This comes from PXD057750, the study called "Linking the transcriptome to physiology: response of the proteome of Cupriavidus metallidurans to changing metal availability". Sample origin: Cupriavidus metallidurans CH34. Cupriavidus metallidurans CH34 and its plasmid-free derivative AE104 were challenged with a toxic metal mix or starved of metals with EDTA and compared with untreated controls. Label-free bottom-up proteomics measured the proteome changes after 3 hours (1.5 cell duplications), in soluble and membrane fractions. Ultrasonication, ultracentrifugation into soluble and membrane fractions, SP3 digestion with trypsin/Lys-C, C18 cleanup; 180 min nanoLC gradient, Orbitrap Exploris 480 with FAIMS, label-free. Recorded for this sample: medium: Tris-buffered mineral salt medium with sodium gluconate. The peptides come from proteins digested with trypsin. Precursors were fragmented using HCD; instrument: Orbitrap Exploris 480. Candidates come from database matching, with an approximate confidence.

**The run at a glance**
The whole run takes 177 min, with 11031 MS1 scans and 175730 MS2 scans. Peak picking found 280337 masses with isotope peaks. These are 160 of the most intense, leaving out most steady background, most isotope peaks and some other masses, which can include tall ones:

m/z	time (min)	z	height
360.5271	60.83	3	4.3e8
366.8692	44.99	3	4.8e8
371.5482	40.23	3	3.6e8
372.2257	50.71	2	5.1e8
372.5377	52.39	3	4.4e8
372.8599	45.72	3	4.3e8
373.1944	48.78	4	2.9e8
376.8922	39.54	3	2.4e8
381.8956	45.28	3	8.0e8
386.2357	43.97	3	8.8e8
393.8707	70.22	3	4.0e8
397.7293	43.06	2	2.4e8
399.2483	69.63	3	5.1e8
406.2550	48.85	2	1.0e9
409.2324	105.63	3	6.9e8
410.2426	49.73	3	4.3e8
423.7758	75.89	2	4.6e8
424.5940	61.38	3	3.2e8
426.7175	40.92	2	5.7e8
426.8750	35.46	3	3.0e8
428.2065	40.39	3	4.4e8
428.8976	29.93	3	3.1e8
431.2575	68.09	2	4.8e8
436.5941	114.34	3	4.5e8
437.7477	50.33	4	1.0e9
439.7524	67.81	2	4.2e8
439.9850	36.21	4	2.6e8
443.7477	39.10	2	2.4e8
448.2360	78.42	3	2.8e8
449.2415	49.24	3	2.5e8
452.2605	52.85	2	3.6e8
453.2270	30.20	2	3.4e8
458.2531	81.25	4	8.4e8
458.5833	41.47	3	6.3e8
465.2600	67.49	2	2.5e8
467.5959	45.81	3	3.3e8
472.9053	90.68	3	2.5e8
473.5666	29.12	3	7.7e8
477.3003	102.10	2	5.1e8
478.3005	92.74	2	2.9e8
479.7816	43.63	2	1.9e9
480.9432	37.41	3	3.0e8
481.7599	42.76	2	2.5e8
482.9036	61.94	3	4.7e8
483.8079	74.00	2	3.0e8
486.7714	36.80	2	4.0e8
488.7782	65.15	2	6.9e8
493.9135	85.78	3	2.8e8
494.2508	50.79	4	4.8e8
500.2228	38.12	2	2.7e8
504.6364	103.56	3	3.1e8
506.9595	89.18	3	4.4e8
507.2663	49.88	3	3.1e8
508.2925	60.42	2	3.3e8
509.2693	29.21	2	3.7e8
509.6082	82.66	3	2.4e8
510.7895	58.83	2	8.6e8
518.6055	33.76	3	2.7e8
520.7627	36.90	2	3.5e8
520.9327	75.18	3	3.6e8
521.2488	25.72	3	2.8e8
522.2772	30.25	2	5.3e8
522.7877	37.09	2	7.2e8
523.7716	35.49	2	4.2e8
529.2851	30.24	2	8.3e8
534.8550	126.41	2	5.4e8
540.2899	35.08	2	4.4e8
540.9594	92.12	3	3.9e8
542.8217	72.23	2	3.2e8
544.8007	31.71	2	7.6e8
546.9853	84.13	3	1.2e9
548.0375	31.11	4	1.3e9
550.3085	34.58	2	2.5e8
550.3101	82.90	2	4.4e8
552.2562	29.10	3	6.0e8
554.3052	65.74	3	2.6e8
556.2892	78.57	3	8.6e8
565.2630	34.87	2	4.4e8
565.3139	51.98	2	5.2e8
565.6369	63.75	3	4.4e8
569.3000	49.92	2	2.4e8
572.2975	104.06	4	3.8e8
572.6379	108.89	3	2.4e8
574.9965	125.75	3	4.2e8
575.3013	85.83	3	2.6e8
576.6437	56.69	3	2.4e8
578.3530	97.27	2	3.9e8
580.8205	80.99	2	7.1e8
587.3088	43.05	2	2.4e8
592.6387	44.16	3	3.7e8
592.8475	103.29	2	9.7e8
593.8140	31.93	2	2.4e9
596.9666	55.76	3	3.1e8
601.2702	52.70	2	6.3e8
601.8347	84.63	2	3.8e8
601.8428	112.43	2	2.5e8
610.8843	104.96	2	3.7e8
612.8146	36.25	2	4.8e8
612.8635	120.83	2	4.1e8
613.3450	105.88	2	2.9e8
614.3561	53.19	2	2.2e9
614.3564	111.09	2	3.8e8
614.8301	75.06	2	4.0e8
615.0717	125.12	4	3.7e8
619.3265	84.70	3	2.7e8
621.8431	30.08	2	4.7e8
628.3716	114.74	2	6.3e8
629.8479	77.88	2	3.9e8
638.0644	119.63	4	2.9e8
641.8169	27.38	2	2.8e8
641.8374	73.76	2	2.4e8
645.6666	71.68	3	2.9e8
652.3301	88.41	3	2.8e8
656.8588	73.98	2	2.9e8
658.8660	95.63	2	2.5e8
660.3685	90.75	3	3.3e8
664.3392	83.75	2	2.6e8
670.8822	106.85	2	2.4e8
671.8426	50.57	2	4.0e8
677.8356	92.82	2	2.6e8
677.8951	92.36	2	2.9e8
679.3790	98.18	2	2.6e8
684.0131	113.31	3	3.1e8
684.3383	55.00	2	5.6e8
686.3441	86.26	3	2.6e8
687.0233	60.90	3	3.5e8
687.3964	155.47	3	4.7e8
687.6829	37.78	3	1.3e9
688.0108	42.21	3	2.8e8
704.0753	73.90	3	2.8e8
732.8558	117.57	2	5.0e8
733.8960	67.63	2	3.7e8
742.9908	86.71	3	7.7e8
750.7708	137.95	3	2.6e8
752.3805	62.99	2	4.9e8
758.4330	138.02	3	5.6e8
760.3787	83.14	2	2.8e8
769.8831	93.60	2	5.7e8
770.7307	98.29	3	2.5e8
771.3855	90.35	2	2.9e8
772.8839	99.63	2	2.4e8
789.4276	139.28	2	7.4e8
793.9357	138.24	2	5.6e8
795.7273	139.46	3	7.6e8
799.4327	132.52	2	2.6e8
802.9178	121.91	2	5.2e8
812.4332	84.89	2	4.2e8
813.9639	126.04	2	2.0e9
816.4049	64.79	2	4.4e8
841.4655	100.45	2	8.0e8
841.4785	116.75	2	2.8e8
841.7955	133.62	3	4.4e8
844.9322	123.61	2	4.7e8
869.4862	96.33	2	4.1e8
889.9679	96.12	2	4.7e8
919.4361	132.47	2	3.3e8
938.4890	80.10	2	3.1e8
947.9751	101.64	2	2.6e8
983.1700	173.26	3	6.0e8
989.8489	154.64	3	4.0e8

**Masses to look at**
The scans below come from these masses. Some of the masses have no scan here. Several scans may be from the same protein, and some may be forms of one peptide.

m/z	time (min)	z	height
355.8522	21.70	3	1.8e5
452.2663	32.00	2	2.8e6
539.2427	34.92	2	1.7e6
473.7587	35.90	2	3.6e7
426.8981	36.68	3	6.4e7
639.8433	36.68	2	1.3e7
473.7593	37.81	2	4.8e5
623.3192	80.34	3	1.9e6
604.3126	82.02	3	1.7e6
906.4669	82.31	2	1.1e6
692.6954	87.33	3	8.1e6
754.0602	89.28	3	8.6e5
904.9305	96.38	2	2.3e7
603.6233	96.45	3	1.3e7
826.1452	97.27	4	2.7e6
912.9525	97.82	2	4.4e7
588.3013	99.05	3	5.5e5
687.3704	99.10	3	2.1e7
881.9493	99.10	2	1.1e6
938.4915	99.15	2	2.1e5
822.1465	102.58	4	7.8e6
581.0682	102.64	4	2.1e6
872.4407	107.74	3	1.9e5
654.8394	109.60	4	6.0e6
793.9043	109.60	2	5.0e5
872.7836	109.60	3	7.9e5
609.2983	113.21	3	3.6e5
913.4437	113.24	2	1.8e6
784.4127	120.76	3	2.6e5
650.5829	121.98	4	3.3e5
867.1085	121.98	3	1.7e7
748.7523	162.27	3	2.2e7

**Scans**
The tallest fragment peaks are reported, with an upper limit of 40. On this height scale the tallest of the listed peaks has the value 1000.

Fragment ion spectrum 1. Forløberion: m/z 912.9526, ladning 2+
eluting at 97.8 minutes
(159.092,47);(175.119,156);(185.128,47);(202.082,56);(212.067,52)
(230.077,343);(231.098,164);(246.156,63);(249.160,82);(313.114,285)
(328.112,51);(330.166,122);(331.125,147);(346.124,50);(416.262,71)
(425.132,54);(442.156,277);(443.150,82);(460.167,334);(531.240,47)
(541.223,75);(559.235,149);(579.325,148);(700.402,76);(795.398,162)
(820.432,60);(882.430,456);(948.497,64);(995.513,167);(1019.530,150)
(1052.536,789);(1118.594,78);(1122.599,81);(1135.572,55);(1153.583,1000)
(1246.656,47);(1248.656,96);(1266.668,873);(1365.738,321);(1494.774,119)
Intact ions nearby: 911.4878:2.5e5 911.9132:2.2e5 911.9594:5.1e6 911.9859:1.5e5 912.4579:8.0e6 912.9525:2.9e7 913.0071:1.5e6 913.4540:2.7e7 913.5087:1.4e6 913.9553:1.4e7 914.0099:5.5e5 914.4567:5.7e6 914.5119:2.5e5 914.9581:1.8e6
Proposed peptides:
* NDTEVLTGLSSEYGLAR: 0.99
Annotated peaks:
ion	m/z
y1	175.119
y2	246.156
y4	416.262
y5	579.325
y7	795.398
y8	882.430
y9	995.513
y10	1052.536
y11	1153.583
y12	1266.668
y13	1365.738
y14	1494.774
b2	230.077
b3	331.125
b4	460.167
b5	559.235
y11-H2O	1135.572
y12-H2O	1248.656
b2-H2O	212.067
b3-H2O	313.114
b4-H2O	442.156
b5-H2O	541.223
a2	202.082
a5	531.240
int(LA)	185.128
int(TE)	231.098
int(DTE-H2O)	328.112
int(TEV)	330.166
int(DTE)	346.124

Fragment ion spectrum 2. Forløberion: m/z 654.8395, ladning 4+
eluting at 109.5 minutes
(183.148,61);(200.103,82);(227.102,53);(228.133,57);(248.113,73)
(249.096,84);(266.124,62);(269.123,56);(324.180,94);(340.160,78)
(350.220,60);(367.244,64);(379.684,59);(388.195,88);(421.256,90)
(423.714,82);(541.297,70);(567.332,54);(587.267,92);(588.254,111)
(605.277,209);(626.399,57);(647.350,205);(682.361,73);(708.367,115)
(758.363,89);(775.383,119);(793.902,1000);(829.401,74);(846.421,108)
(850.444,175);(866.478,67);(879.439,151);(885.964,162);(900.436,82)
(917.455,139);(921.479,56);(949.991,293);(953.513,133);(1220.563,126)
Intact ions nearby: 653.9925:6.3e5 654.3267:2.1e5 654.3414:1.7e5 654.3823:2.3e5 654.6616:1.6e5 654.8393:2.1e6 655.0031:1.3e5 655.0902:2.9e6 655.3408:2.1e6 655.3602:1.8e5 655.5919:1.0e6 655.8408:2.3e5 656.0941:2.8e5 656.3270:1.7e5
Proposed peptides:
* QHPGNALGAALPLRPEDMTPEFVR: 0.90
Annotated peaks:
ion	m/z
y3	421.256
y5	647.350
y5 2+	324.180
y7	879.439
y10	1220.563
y13 2+	793.902
y14 2+	850.444
y15 2+	885.964
y16 2+	921.479
y17 2+	949.991
b2	266.124
b6	605.277
b8	775.383
b8 2+	388.195
b9	846.421
b9 2+	423.714
b10	917.455
b2-H2O	248.113
b2-NH3	249.096
b6-H2O	587.267
b6-NH3	588.254
b8-NH3	758.363
b8-NH3 2+	379.684
b9-NH3	829.401
b10-NH3	900.436
int(GAA)	200.103
int(PE)	227.102
int(PGN)	269.123
int(PGNA)	340.160
int(PLR)	367.244
int(PLRPED)	708.367

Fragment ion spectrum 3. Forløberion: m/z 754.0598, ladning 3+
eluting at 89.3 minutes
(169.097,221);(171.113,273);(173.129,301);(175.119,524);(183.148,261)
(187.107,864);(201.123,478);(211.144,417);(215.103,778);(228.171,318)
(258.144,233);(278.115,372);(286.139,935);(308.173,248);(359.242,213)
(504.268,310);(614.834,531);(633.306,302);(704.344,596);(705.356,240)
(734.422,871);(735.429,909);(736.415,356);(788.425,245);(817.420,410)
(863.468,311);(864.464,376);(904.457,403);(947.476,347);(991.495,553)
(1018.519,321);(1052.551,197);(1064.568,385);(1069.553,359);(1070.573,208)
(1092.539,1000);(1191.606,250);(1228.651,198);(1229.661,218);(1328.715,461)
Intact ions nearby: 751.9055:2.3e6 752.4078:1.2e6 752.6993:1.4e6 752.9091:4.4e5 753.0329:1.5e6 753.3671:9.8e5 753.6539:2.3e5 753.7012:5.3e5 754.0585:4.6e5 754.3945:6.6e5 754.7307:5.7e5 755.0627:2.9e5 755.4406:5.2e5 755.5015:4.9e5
Proposed peptides:
* VKIN[+0.9840]GNLGNSAVTSSLAEEVEK: 0.60
* VKINGNLGN[+0.9840]SAVTSSLAEEVEK: 0.10
* VKINGN[+0.9840]LGNSAVTSSLAEEVEK: 0.10
Annotated peaks for the first candidate:
ion	m/z
y4	504.268
y5	633.306
y6	704.344
y7	817.420
y8	904.457
y9	991.495
y10	1092.539
y11	1191.606
b2	228.171
b11	1069.553
y2-H2O	258.144
b2-NH3	211.144
b11-NH3	1052.551
int(IN[+0.9840]G)	286.139

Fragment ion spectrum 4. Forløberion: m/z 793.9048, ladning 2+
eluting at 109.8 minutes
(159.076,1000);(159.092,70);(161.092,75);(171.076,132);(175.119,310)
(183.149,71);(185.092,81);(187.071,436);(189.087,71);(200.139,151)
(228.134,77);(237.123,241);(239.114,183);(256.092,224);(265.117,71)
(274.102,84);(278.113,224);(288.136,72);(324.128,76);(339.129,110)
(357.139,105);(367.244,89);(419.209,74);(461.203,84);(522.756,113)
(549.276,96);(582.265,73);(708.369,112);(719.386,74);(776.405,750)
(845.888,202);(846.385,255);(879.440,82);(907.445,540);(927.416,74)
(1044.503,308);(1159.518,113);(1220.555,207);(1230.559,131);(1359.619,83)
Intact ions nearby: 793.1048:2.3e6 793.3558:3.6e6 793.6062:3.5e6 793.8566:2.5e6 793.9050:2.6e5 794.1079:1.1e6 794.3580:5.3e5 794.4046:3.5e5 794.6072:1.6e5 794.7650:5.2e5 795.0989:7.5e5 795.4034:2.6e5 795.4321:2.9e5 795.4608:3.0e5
Proposed peptides:
* PLRPEDMTPEFVR: 0.50
Annotated peaks:
ion	m/z
y1	175.119
y7	879.440
y10	1220.555
b3	367.244
b6	708.369
y11-NH3	1359.619
a2	183.149

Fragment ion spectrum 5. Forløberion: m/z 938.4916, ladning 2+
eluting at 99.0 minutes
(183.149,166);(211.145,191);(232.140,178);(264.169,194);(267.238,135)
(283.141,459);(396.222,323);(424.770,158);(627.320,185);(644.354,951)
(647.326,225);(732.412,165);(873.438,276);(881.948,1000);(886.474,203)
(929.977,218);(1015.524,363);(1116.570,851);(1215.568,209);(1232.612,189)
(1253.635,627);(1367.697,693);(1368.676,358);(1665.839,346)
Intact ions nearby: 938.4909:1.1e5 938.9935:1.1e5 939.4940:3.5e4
Proposed peptides:
* IPANINHTELEPMAIGR: 0.99
Annotated peaks:
ion	m/z
y2	232.140
y6	644.354
y8	886.474
y9	1015.524
y10	1116.570
y11	1253.635
y11 2+	627.320
y15	1665.839
y16 2+	881.948
b2	211.145
b4	396.222
b11	1232.612
y16-NH3 2+	873.438
b3-H2O	264.169
a2	183.149
precursor-NH3 2+	929.977
int(PAN)	283.141
int(PANINH)	647.326

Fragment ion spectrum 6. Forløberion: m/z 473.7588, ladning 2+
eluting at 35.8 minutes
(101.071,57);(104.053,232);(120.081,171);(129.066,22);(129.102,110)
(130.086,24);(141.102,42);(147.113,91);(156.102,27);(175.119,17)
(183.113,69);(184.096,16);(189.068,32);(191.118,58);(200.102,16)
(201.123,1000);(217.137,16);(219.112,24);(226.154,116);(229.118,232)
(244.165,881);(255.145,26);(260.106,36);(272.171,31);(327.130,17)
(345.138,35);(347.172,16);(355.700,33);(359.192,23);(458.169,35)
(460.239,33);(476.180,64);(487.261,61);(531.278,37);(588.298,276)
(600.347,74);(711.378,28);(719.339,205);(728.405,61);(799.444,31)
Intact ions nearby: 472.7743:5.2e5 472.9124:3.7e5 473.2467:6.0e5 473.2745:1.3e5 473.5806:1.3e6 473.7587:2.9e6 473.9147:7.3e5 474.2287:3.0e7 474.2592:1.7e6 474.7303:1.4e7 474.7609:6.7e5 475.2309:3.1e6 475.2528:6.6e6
Proposed peptides:
* FAQLTNPR: 0.90
Annotated peaks:
ion	m/z
y1	175.119
y2	272.171
y4	487.261
y5	600.347
y6	728.405
y7	799.444
b2	219.112
b3	347.172
y2-NH3	255.145
y6-NH3	711.378
y6-H2O 2+	355.700
a2	191.118
imm Q	101.071
imm F	120.081
Probably co-isolated: DLMGATDPK, 2+, precursor 474.23. Ions: y1 147.113, b2 229.118, y2 244.165, y3 359.192, y4 460.239, y5 531.278, y6 588.298, y7 719.339

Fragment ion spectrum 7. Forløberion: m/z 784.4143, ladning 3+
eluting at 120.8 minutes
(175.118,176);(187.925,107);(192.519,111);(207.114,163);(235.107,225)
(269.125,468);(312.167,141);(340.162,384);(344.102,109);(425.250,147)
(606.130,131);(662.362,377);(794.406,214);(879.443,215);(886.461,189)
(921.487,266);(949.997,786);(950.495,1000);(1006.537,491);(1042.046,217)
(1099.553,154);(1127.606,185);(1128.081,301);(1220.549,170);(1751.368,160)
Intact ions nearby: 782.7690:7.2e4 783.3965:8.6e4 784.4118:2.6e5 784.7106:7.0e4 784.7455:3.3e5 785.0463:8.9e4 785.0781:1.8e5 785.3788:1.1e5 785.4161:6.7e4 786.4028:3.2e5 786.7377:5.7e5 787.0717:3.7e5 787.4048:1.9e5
Compared with scan 2, this peptide measures about 265.11 Da lighter. Shared peaks include scan 2's y7, y10, y16 2+ and y17 2+. Moved by the same mass: that scan's b6 to 340.162 (b4 here).
Proposed peptides:
* PGNALGAALPLRPEDMTPEFVR: 0.90
Annotated peaks:
ion	m/z
y1	175.118
y7	879.443
y10	1220.549
y16 2+	921.487
y17 2+	949.997
y18 2+	1006.537
y19 2+	1042.046
y21 2+	1127.606
b3	269.125
b4	340.162
a4	312.167
y17 2+ M+1	950.495

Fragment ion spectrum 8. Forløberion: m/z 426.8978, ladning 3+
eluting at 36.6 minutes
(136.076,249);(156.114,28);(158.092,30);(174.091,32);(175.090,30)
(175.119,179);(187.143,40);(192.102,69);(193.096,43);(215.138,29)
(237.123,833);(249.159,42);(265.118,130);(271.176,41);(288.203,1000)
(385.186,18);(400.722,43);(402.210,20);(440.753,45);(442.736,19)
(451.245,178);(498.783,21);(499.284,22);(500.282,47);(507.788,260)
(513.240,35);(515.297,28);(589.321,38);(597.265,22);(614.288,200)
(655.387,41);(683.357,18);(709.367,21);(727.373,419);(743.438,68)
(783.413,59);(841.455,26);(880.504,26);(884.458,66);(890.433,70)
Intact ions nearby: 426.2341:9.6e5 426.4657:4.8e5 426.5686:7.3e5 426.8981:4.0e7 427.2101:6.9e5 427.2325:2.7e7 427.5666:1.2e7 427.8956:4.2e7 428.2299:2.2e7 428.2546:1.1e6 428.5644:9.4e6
Proposed peptides:
* TYITGSRPDIR: 0.99
Annotated peaks:
ion	m/z
y1	175.119
y2	288.203
y4	500.282
y7 2+	400.722
y8 2+	451.245
y9 2+	507.788
y10 2+	589.321
b2	265.118
y1-NH3	158.092
y2-NH3	271.176
y7-NH3	783.413
y8-NH3	884.458
y8-NH3 2+	442.736
y9-H2O 2+	498.783
a2	237.123
int(IT-CO)	187.143
int(IT)	215.138
int(TGSR)	402.210
imm Y	136.076
y9-H2O 2+ M+1	499.284

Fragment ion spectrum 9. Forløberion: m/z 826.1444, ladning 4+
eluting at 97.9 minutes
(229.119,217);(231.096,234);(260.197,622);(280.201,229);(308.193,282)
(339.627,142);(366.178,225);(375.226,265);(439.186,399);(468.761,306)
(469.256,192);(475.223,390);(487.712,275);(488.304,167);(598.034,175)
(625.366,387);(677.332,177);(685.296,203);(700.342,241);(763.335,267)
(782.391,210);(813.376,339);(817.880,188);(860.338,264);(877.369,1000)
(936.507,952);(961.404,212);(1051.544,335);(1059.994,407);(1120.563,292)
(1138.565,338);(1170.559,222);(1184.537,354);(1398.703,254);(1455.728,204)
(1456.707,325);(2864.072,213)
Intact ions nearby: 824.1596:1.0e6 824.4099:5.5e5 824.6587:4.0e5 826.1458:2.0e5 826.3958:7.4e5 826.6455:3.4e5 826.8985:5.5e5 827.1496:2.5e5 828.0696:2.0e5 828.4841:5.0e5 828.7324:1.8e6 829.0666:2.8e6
Proposed peptides:
* TEKGEM[+15.9949]ANPPIPVYDTSGPYSDPDVHIDLK: 0.90
Annotated peaks:
ion	m/z
y2	260.197
y3	375.226
y4	488.304
y5	625.366
y8	936.507
y8 2+	468.761
y9	1051.544
y10	1138.565
y12	1398.703
y13	1455.728
b2	231.096
b7	763.335
b8	877.369
b8 2+	439.186
b9 2+	487.712
y10-H2O	1120.563
b8-CH4SO	813.376
b8-NH3	860.338
int(ID)	229.119
int(HID)	366.178

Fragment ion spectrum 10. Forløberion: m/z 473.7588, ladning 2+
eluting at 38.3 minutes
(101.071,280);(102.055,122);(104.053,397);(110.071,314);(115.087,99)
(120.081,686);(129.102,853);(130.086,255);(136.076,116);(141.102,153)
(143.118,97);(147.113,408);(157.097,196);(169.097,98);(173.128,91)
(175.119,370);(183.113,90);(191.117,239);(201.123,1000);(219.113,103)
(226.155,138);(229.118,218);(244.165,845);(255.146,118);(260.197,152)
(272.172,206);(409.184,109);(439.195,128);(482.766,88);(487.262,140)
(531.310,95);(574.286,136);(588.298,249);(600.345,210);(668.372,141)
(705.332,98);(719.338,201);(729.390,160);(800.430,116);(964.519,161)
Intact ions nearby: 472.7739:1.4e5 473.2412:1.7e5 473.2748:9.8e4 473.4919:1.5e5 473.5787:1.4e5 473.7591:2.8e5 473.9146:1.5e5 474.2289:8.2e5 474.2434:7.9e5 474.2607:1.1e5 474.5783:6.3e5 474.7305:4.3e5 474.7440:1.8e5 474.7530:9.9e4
The same precursor as scan 6, but 3 min later. Recurring here: scan 6's b2, y1, y2, y4 and y5.
Proposed peptides:
* FAQLTNPR: 0.98
Annotated peaks:
ion	m/z
y1	175.119
y2	272.172
y4	487.262
y5	600.345
b2	219.113
y2-NH3	255.146
a2	191.117
imm Q	101.071
imm F	120.081

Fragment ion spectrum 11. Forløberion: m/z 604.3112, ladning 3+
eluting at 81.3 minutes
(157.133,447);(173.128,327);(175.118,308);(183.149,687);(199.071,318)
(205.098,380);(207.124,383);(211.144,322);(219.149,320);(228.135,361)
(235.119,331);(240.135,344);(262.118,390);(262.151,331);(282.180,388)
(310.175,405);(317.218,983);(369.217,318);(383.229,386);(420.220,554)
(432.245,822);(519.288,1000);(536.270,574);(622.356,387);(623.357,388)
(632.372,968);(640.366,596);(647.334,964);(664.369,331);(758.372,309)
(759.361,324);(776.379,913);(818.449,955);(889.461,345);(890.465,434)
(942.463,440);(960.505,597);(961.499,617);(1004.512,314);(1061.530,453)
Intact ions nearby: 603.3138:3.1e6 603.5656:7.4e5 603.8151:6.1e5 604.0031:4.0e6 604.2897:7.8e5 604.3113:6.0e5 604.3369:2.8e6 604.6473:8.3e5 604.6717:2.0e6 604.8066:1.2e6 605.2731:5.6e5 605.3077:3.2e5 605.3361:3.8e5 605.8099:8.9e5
Proposed peptides:
* ESLNLQALYDKPEYK: 0.90
Annotated peaks:
ion	m/z
y2	310.175
y4	536.270
y5	664.369
y7	942.463
y5-NH3	647.334
b2-H2O	199.071
Probably co-isolated: FGGEWLVSSAR, 2+, precursor 604.81. Ions: y1 175.118, b2 205.098, b3 262.118, y4 420.220, y5 519.288, y6 632.372, y7 818.449, y9 1004.512

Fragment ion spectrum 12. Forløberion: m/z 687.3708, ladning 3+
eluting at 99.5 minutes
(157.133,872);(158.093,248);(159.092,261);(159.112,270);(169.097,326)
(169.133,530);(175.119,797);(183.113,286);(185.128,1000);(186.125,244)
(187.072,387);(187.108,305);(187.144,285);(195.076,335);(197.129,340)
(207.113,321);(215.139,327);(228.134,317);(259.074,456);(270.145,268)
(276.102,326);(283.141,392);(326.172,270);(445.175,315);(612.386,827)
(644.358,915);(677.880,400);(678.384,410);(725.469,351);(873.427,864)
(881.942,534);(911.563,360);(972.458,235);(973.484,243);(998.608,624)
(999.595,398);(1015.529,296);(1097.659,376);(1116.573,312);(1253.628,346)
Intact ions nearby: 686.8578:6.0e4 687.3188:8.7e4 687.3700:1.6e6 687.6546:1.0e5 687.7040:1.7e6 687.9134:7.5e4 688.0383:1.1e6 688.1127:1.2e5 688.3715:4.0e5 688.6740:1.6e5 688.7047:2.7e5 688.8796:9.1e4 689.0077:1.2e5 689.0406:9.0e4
Compared with scan 5, this peptide measures about 184.12 Da heavier. The peaks in common include that scan's y6, y9, y10, y11 and y16 2+.
Proposed peptides:
* AIIPANINHTELEPMAIGR: 0.90
Annotated peaks:
ion	m/z
y1	175.119
y6	644.358
y9	1015.529
y10	1116.573
y11	1253.628
y16 2+	881.942
b2	185.128
y1-NH3	158.093
y16-NH3 2+	873.427
a2	157.133
int(PAN)	283.141

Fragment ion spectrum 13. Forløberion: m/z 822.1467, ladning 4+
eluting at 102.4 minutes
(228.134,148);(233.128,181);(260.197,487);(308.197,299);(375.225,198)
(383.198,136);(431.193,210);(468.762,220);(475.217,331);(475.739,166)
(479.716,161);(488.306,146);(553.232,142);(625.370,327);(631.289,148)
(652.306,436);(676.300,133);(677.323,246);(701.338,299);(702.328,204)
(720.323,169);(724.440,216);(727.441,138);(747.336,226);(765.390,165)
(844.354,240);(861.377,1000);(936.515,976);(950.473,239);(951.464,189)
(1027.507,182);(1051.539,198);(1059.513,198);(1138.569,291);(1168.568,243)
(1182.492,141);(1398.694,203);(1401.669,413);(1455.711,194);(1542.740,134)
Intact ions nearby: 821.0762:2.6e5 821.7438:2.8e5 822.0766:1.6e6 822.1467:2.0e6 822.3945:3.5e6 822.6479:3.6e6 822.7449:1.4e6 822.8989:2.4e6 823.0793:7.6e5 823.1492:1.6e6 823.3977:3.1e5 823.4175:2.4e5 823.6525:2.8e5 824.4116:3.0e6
Against scan 9, this peptide measures about 15.99 Da lighter. Recurring here: that scan's y4, y5, y8, y8 2+, y9, y10, y12 and y13. Moved by the same mass, divided by the ion's charge: scan 9's b7 to 747.336, b8 to 861.377, b8 2+ to 431.193, b9 2+ to 479.716.
Proposed peptides:
* TEKGEMANPPIPVYDTSGPYSDPDVHIDLK: 0.99
Annotated peaks:
ion	m/z
y2	260.197
y3	375.225
y4	488.306
y5	625.370
y6	724.440
y8	936.515
y8 2+	468.762
y9	1051.539
y10	1138.569
y12	1398.694
y13	1455.711
y14	1542.740
y19 2+	1059.513
b6	676.300
b7	747.336
b8	861.377
b8 2+	431.193
b9 2+	479.716
b11	1168.568
b8-NH3	844.354
int(PPI)	308.197
int(PVYD)	475.217
int(PDVHID)	677.323

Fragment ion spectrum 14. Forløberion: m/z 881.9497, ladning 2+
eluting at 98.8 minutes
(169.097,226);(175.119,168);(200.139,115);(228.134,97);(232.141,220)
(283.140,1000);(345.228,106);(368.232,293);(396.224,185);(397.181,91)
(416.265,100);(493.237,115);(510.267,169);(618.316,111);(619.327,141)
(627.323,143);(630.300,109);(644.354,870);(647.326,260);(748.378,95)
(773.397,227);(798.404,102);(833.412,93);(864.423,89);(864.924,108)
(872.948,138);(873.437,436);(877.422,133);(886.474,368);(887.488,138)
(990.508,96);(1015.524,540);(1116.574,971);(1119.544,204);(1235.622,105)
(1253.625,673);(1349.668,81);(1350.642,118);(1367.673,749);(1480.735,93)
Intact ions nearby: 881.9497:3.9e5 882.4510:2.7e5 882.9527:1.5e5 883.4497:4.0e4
Relative to scan 5, this peptide measures about 113.08 Da lighter. Recurring here: that scan's y2, y6, y8, y9, y10, y11 and y11 2+. Moved by the same mass: scan 5's b4 to 283.140 (b3 here), b11 to 1119.544 (b10 here).
Proposed peptides:
* PANINHTELEPMAIGR: 0.99
Annotated peaks:
ion	m/z
y1	175.119
y2	232.141
y3	345.228
y4	416.265
y6	644.354
y7	773.397
y8	886.474
y9	1015.524
y10	1116.574
y11	1253.625
y11 2+	627.323
y12	1367.673
y15 2+	833.412
b2	169.097
b3	283.140
b4	396.224
b5	510.267
b6	647.326
b7	748.378
b8	877.422
b9	990.508
b10	1119.544
y11-H2O	1235.622
y11-H2O 2+	618.316
y12-H2O	1349.668
y12-NH3	1350.642
b5-NH3	493.237
b6-NH3	630.300
a4	368.232
a6	619.327
precursor-H2O 2+	872.948
precursor-NH3 2+	873.437
int(NI-CO)	200.139
int(NI)	228.134

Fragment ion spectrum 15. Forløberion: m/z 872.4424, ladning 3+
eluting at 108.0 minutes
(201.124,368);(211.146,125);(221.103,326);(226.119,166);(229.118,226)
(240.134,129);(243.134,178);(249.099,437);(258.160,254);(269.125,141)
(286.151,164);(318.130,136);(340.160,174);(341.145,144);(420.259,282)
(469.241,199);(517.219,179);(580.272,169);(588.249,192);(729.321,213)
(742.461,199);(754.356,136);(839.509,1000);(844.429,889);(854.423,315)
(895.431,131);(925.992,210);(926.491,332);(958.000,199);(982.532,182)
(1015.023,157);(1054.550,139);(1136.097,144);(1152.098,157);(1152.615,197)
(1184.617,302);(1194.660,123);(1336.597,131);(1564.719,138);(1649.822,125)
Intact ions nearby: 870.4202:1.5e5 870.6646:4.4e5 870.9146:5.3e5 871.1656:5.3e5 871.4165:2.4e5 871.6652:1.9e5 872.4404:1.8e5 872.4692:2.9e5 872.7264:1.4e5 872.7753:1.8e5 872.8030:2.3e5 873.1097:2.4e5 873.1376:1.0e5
Proposed peptides:
* [-17.0265]-QHPGNALGAALPLRPEDM[+15.9949]TPEFVR: 0.60
Annotated peaks:
ion	m/z
y7	895.431
y17 2+	958.000
b2	249.099
b5	517.219
b6	588.249
y17-CH4SO 2+	925.992
a2	221.103
y17-CH4SO 2+ M+1	926.491

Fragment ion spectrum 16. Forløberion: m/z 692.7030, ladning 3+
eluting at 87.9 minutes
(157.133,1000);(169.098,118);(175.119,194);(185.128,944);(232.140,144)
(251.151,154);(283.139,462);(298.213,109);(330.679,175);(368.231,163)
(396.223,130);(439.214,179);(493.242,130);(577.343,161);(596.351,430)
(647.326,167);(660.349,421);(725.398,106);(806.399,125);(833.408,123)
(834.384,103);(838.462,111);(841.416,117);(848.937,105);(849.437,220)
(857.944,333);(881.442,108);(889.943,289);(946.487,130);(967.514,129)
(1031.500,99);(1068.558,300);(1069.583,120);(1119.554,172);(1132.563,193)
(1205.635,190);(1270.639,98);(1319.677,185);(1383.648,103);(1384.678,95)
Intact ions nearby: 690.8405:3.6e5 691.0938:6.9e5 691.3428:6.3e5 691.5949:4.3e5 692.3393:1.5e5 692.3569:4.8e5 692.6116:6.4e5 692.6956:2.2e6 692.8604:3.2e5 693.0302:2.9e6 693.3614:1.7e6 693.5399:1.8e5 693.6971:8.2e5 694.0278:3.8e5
Compared with scan 12, the neutral mass is about 16.00 Da heavier. Shared peaks include that scan's b2 and y1. Shifted by that mass, divided by the ion's charge: scan 12's y6 to 660.349, y10 to 1132.563, y16 2+ to 889.943.
Proposed peptides:
* AIIPANINHTELEPM[+15.9949]AIGR: 0.99
Annotated peaks:
ion	m/z
y1	175.119
y2	232.140
y6	660.349
y6 2+	330.679
y10	1132.563
y15 2+	841.416
y16 2+	889.943
y17 2+	946.487
b2	185.128
b3	298.213
y6-CH4SO	596.351
y9-CH4SO	967.514
y12-CH4SO	1319.677
y16-CH4SO 2+	857.944
y16-NH3 2+	881.442
a2	157.133
int(PA)	169.098
int(PAN)	283.139
int(IPAN)	396.223
int(PANINH)	647.326

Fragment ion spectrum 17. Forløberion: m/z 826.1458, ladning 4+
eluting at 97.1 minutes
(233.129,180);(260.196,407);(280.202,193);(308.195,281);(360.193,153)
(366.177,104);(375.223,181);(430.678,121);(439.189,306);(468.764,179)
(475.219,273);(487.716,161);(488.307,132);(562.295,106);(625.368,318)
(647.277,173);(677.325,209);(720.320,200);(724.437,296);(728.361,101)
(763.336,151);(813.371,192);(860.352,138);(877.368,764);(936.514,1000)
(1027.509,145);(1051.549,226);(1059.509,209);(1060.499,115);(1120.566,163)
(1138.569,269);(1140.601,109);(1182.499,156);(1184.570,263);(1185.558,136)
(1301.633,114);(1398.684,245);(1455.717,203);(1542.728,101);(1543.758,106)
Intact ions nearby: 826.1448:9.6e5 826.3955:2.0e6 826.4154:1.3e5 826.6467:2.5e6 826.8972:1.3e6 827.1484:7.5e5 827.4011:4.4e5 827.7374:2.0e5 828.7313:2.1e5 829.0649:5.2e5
The same precursor as scan 9. Shared peaks include that scan's y4, y5, y8, y8 2+, y9, y10, y12 and y13.
Proposed peptides:
* TEKGEM[+15.9949]ANPPIPVYDTSGPYSDPDVHIDLK: 0.99
Annotated peaks:
ion	m/z
y2	260.196
y3	375.223
y4	488.307
y5	625.368
y6	724.437
y8	936.514
y8 2+	468.764
y9	1051.549
y10	1138.569
y11	1301.633
y12	1398.684
y13	1455.717
y13 2+	728.361
y14	1542.728
y19 2+	1059.509
b7	763.336
b8	877.368
b8 2+	439.189
b9 2+	487.716
b11	1184.570
b14	1543.758
y10-H2O	1120.566
b8-CH4SO	813.371
b8-NH3	860.352
b8-NH3 2+	430.678
int(PPI)	308.195
int(PVY)	360.193
int(HID)	366.177
int(PVYD)	475.219
int(PDVHI)	562.295
int(PDVHID)	677.325

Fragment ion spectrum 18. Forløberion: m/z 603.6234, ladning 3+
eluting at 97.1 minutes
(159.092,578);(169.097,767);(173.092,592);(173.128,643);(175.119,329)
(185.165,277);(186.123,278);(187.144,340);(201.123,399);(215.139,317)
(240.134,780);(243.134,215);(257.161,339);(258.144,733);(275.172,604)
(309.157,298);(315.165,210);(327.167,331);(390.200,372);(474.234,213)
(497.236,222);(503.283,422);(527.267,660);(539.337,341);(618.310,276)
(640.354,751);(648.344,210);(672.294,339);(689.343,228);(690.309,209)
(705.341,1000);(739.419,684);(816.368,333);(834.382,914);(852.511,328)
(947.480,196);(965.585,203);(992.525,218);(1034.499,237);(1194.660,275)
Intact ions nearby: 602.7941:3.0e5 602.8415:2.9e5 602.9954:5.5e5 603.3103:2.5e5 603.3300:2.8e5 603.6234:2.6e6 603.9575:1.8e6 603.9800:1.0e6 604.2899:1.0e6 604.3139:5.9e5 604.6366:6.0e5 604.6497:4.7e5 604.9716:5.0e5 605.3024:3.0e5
Proposed peptides:
* TAPAASFESLESDLDQK: 0.99
Annotated peaks:
ion	m/z
y2	275.172
y3	390.200
y4	503.283
y5	618.310
y6	705.341
y7	834.382
y8	947.480
y8 2+	474.234
y9	1034.499
b2	173.092
y2-H2O	257.161
y2-NH3	258.144
y7-H2O	816.368
int(APA)	240.134
int(PAAS)	327.167

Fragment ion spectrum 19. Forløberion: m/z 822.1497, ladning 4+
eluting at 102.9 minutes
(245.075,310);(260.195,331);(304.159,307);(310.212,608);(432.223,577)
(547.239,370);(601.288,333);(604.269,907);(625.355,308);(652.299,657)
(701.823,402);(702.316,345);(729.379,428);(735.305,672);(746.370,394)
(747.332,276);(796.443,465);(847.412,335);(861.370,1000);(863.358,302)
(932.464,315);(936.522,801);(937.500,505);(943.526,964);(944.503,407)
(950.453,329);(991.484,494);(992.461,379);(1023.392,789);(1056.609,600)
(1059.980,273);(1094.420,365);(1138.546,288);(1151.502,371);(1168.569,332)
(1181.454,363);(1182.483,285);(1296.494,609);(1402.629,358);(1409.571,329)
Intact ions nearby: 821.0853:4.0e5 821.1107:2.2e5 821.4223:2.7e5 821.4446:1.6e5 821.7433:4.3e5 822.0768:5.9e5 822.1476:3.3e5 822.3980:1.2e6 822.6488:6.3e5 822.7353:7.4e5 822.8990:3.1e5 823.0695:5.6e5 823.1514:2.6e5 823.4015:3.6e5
The same precursor as scan 13 and at about the same time. Shared peaks include that scan's b7, b8, b11, y2, y5 and y8.
Proposed peptides:
* TEKGEMANPPIPVYDTSGPYSDPDVHIDLK: 0.60
Annotated peaks:
ion	m/z
y2	260.195
y5	625.355
y8	936.522
b7	747.332
b8	861.370
b11	1168.569

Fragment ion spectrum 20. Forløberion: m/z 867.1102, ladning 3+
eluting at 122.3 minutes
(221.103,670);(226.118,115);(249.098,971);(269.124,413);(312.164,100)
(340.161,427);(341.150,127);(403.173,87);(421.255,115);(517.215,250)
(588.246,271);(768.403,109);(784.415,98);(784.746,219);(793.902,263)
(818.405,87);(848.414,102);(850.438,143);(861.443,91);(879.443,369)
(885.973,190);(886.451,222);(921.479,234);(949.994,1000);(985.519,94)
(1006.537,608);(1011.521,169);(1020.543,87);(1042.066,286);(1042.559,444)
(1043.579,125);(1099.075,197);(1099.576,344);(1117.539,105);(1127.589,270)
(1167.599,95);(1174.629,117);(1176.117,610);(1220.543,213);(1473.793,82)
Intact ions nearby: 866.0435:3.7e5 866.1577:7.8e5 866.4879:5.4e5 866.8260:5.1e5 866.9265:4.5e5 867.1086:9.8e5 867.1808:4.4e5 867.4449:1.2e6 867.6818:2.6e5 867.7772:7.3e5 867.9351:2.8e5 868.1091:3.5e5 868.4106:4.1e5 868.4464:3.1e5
Against scan 2, the neutral mass is about 17.02 Da lighter. Shared peaks include scan 2's y3, y7, y10, y13 2+, y14 2+, y15 2+, y16 2+ and y17 2+. Moved by the same mass: scan 2's b2 to 249.098, b6 to 588.246.
Proposed peptides:
* [-17.0265]-QHPGNALGAALPLRPEDMTPEFVR: 0.99
Annotated peaks:
ion	m/z
y3	421.255
y7	879.443
y10	1220.543
y13 2+	793.902
y14 2+	850.438
y15 2+	885.973
y16 2+	921.479
y17 2+	949.994
y18 2+	1006.537
y19 2+	1042.066
y20 2+	1099.075
y21 2+	1127.589
y22 2+	1176.117
y22 3+	784.415
b2	249.098
b4	403.173
b5	517.215
b6	588.246
y22-NH3 2+	1167.599
a2	221.103
precursor-NH3 3+	861.443
int(PGN)	269.124
int(PGNA)	340.161
y22 3+ M+1	784.746
y19 2+ M+1	1042.559
y20 2+ M+1	1099.576

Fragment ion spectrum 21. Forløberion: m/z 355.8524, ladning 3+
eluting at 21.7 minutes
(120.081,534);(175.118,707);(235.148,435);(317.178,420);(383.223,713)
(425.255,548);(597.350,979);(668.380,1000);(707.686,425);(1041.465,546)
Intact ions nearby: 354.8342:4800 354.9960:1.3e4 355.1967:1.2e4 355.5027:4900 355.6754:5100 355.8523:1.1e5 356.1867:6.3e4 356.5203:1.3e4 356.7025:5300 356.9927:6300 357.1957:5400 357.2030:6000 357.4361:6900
Proposed peptides:
* ANDPATAHLR: 0.99
Annotated peaks:
ion	m/z
y1	175.118
y3	425.255
y5	597.350
y6	668.380
y7 2+	383.223

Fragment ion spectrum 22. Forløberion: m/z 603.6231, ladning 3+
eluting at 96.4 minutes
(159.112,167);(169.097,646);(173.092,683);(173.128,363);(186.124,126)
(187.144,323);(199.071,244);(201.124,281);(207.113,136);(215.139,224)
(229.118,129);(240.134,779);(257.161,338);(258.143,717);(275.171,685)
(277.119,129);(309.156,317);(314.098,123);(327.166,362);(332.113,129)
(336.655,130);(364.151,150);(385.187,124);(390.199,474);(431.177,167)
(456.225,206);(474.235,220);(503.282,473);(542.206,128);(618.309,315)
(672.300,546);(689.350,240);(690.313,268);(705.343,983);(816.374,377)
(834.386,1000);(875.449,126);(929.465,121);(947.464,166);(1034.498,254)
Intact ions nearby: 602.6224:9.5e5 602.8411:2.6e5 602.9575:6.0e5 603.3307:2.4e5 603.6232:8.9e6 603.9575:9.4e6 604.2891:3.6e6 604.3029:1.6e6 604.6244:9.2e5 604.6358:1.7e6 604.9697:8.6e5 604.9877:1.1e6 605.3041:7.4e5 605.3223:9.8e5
The same precursor as scan 18. The peaks in common include that scan's y3, y4, y5, y6, y7, y8, y8 2+ and y9.
Proposed peptides:
* TAPAASFESLESDLDQK: 0.99
Annotated peaks:
ion	m/z
y2	275.171
y3	390.199
y4	503.282
y5	618.309
y6	705.343
y7	834.386
y8	947.464
y8 2+	474.235
y9	1034.498
b2	173.092
y2-H2O	257.161
y2-NH3	258.143
y7-H2O	816.374
y8-H2O	929.465
y12-H2O 2+	690.313
int(AP)	169.097
int(SL-CO)	173.128
int(SL)	201.124
int(DL)	229.118
int(APA)	240.134
int(FE)	277.119
int(PAAS)	327.166
int(SFE)	364.151
int(SDLD)	431.177

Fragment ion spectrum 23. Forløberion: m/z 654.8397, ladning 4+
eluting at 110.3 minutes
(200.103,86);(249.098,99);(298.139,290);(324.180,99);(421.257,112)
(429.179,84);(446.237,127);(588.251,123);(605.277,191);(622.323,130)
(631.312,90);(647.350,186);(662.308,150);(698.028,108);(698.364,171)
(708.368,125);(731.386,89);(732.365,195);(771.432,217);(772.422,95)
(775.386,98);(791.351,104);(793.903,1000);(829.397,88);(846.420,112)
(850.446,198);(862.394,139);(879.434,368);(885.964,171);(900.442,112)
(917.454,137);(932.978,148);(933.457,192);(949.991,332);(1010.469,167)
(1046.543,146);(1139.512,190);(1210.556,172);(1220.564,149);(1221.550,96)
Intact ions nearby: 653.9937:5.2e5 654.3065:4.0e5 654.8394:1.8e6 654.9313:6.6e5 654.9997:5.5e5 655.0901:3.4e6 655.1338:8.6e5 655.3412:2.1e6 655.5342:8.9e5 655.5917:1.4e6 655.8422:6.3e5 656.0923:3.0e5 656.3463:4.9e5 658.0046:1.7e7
The same precursor as scan 2. Recurring here: that scan's y5, y5 2+, y7, y10, y13 2+, y14 2+, y15 2+ and y17 2+.
Proposed peptides:
* QHPGNALGAALPLRPEDMTPEFVR: 0.90
Annotated peaks:
ion	m/z
y3	421.257
y5	647.350
y5 2+	324.180
y7	879.434
y10	1220.564
y13 2+	793.903
y14 2+	850.446
y15 2+	885.964
y17 2+	949.991
b6	605.277
b8	775.386
b9	846.420
b10	917.454
b2-NH3	249.098
b6-NH3	588.251
b9-NH3	829.397
b10-NH3	900.442
int(GAA)	200.103
int(PLRPED)	708.368
Probably co-isolated: TFRPSEQLDRPHVMLGLNVFAAETDAEAR, 5+, precursor 654.93. Ions: y4 446.237, y6 662.308, y7 791.351, y8 862.394

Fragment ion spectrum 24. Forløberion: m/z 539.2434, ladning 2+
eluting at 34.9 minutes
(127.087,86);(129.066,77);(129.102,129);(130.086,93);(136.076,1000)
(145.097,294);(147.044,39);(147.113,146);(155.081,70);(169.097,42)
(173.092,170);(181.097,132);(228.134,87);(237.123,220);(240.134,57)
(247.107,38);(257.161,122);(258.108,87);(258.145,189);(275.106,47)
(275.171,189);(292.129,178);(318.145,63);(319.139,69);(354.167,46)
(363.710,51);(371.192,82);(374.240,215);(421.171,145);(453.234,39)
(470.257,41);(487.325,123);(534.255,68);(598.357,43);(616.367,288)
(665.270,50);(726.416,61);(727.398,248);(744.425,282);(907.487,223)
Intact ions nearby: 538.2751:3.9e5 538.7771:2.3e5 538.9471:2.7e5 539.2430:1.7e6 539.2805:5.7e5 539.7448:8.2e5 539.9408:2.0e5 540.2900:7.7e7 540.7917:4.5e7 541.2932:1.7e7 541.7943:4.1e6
Proposed peptides:
* AGANVSQMHY: 0.60
Annotated peaks:
ion	m/z
y2	319.139
y5	665.270
b2	129.066
imm Y	136.076

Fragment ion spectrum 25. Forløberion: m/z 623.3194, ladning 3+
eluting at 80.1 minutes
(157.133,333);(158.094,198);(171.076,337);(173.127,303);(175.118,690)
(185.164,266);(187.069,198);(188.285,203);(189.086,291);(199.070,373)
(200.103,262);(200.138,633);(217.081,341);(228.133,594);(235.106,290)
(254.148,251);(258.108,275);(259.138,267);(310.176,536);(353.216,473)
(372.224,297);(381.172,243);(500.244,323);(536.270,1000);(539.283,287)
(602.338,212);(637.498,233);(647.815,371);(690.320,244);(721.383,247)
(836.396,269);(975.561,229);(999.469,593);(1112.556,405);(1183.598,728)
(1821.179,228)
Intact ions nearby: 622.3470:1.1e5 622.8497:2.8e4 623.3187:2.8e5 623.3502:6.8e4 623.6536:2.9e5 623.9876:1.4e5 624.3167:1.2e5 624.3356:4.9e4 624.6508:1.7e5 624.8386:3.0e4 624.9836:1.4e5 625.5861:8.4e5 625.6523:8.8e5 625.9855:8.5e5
Compared with scan 11, this peptide measures about 57.02 Da heavier. The peaks in common include scan 11's y2 and y4. Moved by the same mass: scan 11's y5 to 721.383, y7 to 999.469.
Proposed peptides:
* ESLNLQALYDK[+57.0215]PEYK: 0.75
Annotated peaks:
ion	m/z
y2	310.176
y4	536.270
y5	721.383
y7	999.469
y7 2+	500.244
y8	1112.556
y9	1183.598
b2	217.081
y10-NH3 2+	647.815
b2-H2O	199.070
b5-H2O	539.283
a2	189.086
int(QA)	200.103
int(LN-CO)	200.138
int(LN)	228.133

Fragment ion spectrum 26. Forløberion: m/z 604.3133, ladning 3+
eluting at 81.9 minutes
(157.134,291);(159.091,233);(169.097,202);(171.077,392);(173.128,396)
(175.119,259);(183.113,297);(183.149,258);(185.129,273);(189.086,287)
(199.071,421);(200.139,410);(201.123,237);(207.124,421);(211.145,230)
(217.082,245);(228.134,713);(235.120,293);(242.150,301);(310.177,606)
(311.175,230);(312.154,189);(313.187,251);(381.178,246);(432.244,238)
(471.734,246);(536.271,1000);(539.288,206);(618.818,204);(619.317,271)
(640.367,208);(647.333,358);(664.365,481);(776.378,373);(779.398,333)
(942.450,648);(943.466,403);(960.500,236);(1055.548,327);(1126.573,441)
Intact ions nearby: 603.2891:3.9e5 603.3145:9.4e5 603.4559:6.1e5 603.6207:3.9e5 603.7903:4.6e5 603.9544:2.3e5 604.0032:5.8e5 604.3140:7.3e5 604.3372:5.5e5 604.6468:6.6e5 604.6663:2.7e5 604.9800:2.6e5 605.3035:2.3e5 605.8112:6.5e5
The same precursor as scan 11. Recurring here: scan 11's y2, y4, y5 and y7.
Proposed peptides:
* ESLNLQALYDKPEYK: 0.99
Annotated peaks:
ion	m/z
y2	310.177
y4	536.271
y5	664.365
y6	779.398
y7	942.450
y7 2+	471.734
y8	1055.548
y9	1126.573
b2	217.082
y5-NH3	647.333
y10-H2O 2+	618.818
y10-NH3 2+	619.317
b2-H2O	199.071
b3-H2O	312.154
b5-H2O	539.288
a2	189.086
int(AL-CO)	157.134
int(SL-CO)	173.128
int(SL-H2O)	183.113
int(AL)	185.129
int(LN-CO)	200.139
int(SL)	201.123
int(LN)	228.134
int(LQ)	242.150
int(LQA)	313.187

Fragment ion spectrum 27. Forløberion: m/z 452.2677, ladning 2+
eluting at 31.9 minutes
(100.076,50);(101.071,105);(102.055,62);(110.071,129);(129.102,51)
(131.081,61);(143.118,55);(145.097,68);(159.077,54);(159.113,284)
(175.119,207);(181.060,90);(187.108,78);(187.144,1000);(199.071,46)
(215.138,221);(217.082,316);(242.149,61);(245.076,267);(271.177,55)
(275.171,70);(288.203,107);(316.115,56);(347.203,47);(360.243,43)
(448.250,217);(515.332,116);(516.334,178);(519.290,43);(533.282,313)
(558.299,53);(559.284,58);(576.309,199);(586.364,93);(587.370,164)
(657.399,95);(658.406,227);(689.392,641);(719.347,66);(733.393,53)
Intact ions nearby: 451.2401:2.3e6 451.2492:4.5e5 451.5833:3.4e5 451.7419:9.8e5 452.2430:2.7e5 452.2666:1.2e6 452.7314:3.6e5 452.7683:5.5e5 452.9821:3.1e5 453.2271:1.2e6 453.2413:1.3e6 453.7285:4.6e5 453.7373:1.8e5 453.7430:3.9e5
Proposed peptides:
* TILQTATR: 0.99
Annotated peaks:
ion	m/z
y1	175.119
y3	347.203
y4	448.250
y5	576.309
y6	689.392
b2	215.138
y5-H2O	558.299
y5-NH3	559.284
a2	187.144
int(LQ)	242.149
imm Q	101.071

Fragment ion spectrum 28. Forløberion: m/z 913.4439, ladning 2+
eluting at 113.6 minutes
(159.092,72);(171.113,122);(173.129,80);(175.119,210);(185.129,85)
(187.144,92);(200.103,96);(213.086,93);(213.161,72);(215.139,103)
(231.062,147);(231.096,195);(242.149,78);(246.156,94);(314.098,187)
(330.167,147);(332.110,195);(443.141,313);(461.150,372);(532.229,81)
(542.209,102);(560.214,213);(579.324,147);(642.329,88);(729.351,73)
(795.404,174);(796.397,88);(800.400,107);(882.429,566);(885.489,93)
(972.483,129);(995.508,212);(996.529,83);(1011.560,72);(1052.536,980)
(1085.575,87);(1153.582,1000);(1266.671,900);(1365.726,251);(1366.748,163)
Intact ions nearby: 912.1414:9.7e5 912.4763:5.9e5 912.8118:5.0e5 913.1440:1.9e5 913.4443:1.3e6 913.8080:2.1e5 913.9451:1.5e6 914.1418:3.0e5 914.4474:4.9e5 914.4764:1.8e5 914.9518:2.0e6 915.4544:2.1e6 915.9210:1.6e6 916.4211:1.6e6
Relative to scan 1, the neutral mass is about 0.98 Da heavier. The peaks in common include scan 1's y5, y7, y8, y9, y10, y11, y12 and y13. Moved by the same mass: scan 1's b2 to 231.062, b3 to 332.110, b4 to 461.150, b5 to 560.214.
Proposed peptides:
* N[+0.9840]DTEVLTGLSSEYGLAR: 0.98
Annotated peaks:
ion	m/z
y1	175.119
y2	246.156
y5	579.324
y7	795.404
y8	882.429
y9	995.508
y10	1052.536
y11	1153.582
y12	1266.671
y13	1365.726
b2	231.062
b3	332.110
b4	461.150
b5	560.214
b3-H2O	314.098
b4-H2O	443.141
b5-H2O	542.209
int(GL)	171.113
int(LA)	185.129
int(LT-CO)	187.144
int(TE-H2O)	213.086
int(VL)	213.161
int(LT)	215.139
int(TE)	231.096
int(GLA)	242.149
int(TEV)	330.167

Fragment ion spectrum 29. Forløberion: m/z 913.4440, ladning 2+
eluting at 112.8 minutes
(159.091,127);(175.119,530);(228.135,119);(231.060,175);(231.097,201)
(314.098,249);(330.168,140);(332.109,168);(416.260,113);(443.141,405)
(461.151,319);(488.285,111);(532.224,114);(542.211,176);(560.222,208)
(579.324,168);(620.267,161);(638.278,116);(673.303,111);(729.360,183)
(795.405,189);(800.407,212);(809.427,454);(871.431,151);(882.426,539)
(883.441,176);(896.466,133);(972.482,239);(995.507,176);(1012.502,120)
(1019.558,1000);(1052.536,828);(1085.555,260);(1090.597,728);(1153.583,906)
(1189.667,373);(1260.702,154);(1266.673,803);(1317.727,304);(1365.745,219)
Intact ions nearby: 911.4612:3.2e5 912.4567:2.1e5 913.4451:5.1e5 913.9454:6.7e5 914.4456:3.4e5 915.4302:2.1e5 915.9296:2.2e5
Same precursor as scan 28. The peaks in common include that scan's y5, y7, y8, y9, y10, y11, y12 and y13.
Proposed peptides:
* N[+0.9840]DTEVLTGLSSEYGLAR: 0.98
Annotated peaks:
ion	m/z
y1	175.119
y4	416.260
y5	579.324
y7	795.405
y8	882.426
y9	995.507
y10	1052.536
y11	1153.583
y12	1266.673
y13	1365.745
b2	231.060
b3	332.109
b4	461.151
b5	560.222
b6	673.303
b3-H2O	314.098
b4-H2O	443.141
b5-H2O	542.211
a5	532.224
int(TE)	231.097
int(TEV)	330.168

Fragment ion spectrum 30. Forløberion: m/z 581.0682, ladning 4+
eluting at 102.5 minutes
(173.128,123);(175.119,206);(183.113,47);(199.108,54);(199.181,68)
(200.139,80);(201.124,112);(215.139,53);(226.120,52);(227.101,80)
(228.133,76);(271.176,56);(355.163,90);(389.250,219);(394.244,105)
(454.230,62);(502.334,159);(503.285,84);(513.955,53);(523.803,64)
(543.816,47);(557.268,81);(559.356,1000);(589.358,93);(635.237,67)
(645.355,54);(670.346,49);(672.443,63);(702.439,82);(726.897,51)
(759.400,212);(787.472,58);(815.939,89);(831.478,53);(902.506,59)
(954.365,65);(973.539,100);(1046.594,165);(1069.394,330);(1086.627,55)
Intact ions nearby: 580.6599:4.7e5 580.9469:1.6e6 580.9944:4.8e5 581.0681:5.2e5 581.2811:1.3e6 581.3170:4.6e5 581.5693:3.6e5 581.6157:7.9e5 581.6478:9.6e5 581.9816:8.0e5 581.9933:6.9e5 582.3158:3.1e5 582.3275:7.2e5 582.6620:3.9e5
Proposed peptides:
* ESLNLQALYDKPEYK[+57.0215]ALLR: 0.35
Annotated peaks:
ion	m/z
y1	175.119
y8	1046.594
y8 2+	523.803
y10 2+	645.355
y11 2+	726.897
y2-NH3	271.176

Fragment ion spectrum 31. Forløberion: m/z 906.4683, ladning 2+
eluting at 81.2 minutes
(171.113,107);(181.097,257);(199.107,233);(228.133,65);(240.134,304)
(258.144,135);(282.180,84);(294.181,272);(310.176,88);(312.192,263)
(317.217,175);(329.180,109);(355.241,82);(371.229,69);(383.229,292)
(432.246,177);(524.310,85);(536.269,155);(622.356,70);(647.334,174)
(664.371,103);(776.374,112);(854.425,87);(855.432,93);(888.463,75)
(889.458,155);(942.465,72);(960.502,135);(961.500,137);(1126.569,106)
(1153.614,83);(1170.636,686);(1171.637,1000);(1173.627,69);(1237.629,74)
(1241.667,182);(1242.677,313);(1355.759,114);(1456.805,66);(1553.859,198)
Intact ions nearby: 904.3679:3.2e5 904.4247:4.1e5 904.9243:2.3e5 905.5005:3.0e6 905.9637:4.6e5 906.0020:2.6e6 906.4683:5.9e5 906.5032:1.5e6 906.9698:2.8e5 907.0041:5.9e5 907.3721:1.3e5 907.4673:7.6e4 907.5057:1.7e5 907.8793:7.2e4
Proposed peptides:
* ESLNLQALYDKPEYK isolated at M+1: 0.80
Annotated peaks:
ion	m/z
y2	310.176
y4	536.269
y5	664.371
y7	942.465
y9	1126.569
y5-NH3	647.334
y10-NH3	1237.629

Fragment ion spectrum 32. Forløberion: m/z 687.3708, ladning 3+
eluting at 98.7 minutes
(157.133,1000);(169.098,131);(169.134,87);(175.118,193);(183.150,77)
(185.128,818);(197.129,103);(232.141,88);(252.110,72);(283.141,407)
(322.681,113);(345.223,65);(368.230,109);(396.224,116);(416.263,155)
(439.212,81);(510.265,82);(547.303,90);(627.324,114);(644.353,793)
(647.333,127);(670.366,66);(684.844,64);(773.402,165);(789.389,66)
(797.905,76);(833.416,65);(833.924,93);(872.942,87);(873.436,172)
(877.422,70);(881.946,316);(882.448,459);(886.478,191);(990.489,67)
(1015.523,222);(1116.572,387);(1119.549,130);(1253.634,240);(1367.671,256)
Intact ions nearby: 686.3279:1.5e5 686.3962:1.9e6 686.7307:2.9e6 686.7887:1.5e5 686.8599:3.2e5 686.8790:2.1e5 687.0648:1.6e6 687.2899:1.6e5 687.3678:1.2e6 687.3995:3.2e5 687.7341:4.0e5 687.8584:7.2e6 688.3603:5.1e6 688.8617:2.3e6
The same precursor as scan 12. Recurring here: scan 12's b2, y1, y6, y9, y10, y11 and y16 2+.
Proposed peptides:
* AIIPANINHTELEPMAIGR: 0.99
Annotated peaks:
ion	m/z
y1	175.118
y2	232.141
y3	345.223
y4	416.263
y5	547.303
y6	644.353
y6 2+	322.681
y7	773.402
y8	886.478
y9	1015.523
y10	1116.572
y11	1253.634
y11 2+	627.324
y12	1367.671
y14 2+	797.905
y15 2+	833.416
y16 2+	881.946
b2	185.128
y14-NH3 2+	789.389
y16-H2O 2+	872.942
y16-NH3 2+	873.436
a2	157.133
int(PA)	169.098
int(NH)	252.110
int(PAN)	283.141
int(IPAN)	396.224
int(PANIN)	510.265
y15 2+ M+1	833.924
y16 2+ M+1	882.448

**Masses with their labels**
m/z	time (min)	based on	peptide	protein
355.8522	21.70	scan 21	ANDPATAHLR	thiC
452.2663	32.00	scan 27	TILQTATR	thiC
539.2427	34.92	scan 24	AGANVSQMHY (uncertain)	thiC, if the peptide is right
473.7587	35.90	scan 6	FAQLTNPR	thiC
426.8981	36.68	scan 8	TYITGSRPDIR	thiC
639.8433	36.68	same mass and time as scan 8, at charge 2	TYITGSRPDIR	thiC
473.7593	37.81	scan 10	FAQLTNPR	thiC
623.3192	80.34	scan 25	ESLNLQALYDK[+57.0215]PEYK (uncertain)	thiC, if the peptide is right
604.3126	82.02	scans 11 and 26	ESLNLQALYDKPEYK	thiC
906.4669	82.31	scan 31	ESLNLQALYDKPEYK isolated at M+1 (uncertain)	thiC, if the peptide is right
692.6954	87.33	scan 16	AIIPANINHTELEPM[+15.9949]AIGR	thiC
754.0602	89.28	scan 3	VKIN[+0.9840]GNLGNSAVTSSLAEEVEK (uncertain)	thiC, if the peptide is right
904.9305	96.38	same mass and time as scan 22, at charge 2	TAPAASFESLESDLDQK	thiC
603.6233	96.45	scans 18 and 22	TAPAASFESLESDLDQK	thiC
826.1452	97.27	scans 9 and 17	TEKGEM[+15.9949]ANPPIPVYDTSGPYSDPDVHIDLK	thiC
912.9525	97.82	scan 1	NDTEVLTGLSSEYGLAR	thiC
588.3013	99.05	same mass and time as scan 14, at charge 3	PANINHTELEPMAIGR	thiC
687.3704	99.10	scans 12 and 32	AIIPANINHTELEPMAIGR	thiC
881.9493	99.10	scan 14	PANINHTELEPMAIGR	thiC
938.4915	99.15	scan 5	IPANINHTELEPMAIGR	thiC
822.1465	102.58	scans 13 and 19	TEKGEMANPPIPVYDTSGPYSDPDVHIDLK	thiC
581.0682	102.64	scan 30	ESLNLQALYDKPEYK[+57.0215]ALLR (only a guess)	thiC, if the peptide is right
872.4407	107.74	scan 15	[-17.0265]-QHPGNALGAALPLRPEDM[+15.9949]TPEFVR (uncertain)	thiC, if the peptide is right
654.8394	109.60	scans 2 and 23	QHPGNALGAALPLRPEDMTPEFVR	thiC
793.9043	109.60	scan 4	PLRPEDMTPEFVR (uncertain)	thiC, if the peptide is right
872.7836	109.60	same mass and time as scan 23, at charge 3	QHPGNALGAALPLRPEDMTPEFVR	thiC
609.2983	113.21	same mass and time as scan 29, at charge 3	N[+0.9840]DTEVLTGLSSEYGLAR	thiC
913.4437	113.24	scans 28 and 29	N[+0.9840]DTEVLTGLSSEYGLAR	thiC
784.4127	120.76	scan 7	PGNALGAALPLRPEDMTPEFVR	thiC
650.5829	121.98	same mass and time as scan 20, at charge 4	[-17.0265]-QHPGNALGAALPLRPEDMTPEFVR	thiC
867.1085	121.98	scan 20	[-17.0265]-QHPGNALGAALPLRPEDMTPEFVR	thiC
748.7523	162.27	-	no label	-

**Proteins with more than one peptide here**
- Scans 1, 2, 5, 6, 7, 8, 9, 10, 11, 12, 13, 14, 16, 17, 18, 20, 21, 22, 23, 26, 27, 28, 29 and 32: 13 peptides of Phosphomethylpyrimidine synthase (thiC, Q1LS28). These scans cover residues 4-20, 29-39, 44-81, 96-130, 160-174, 179-202 and 210-228 of its 625 residues. Scans 3, 4, 15, 19, 24, 25, 30 and 31 may belong here too.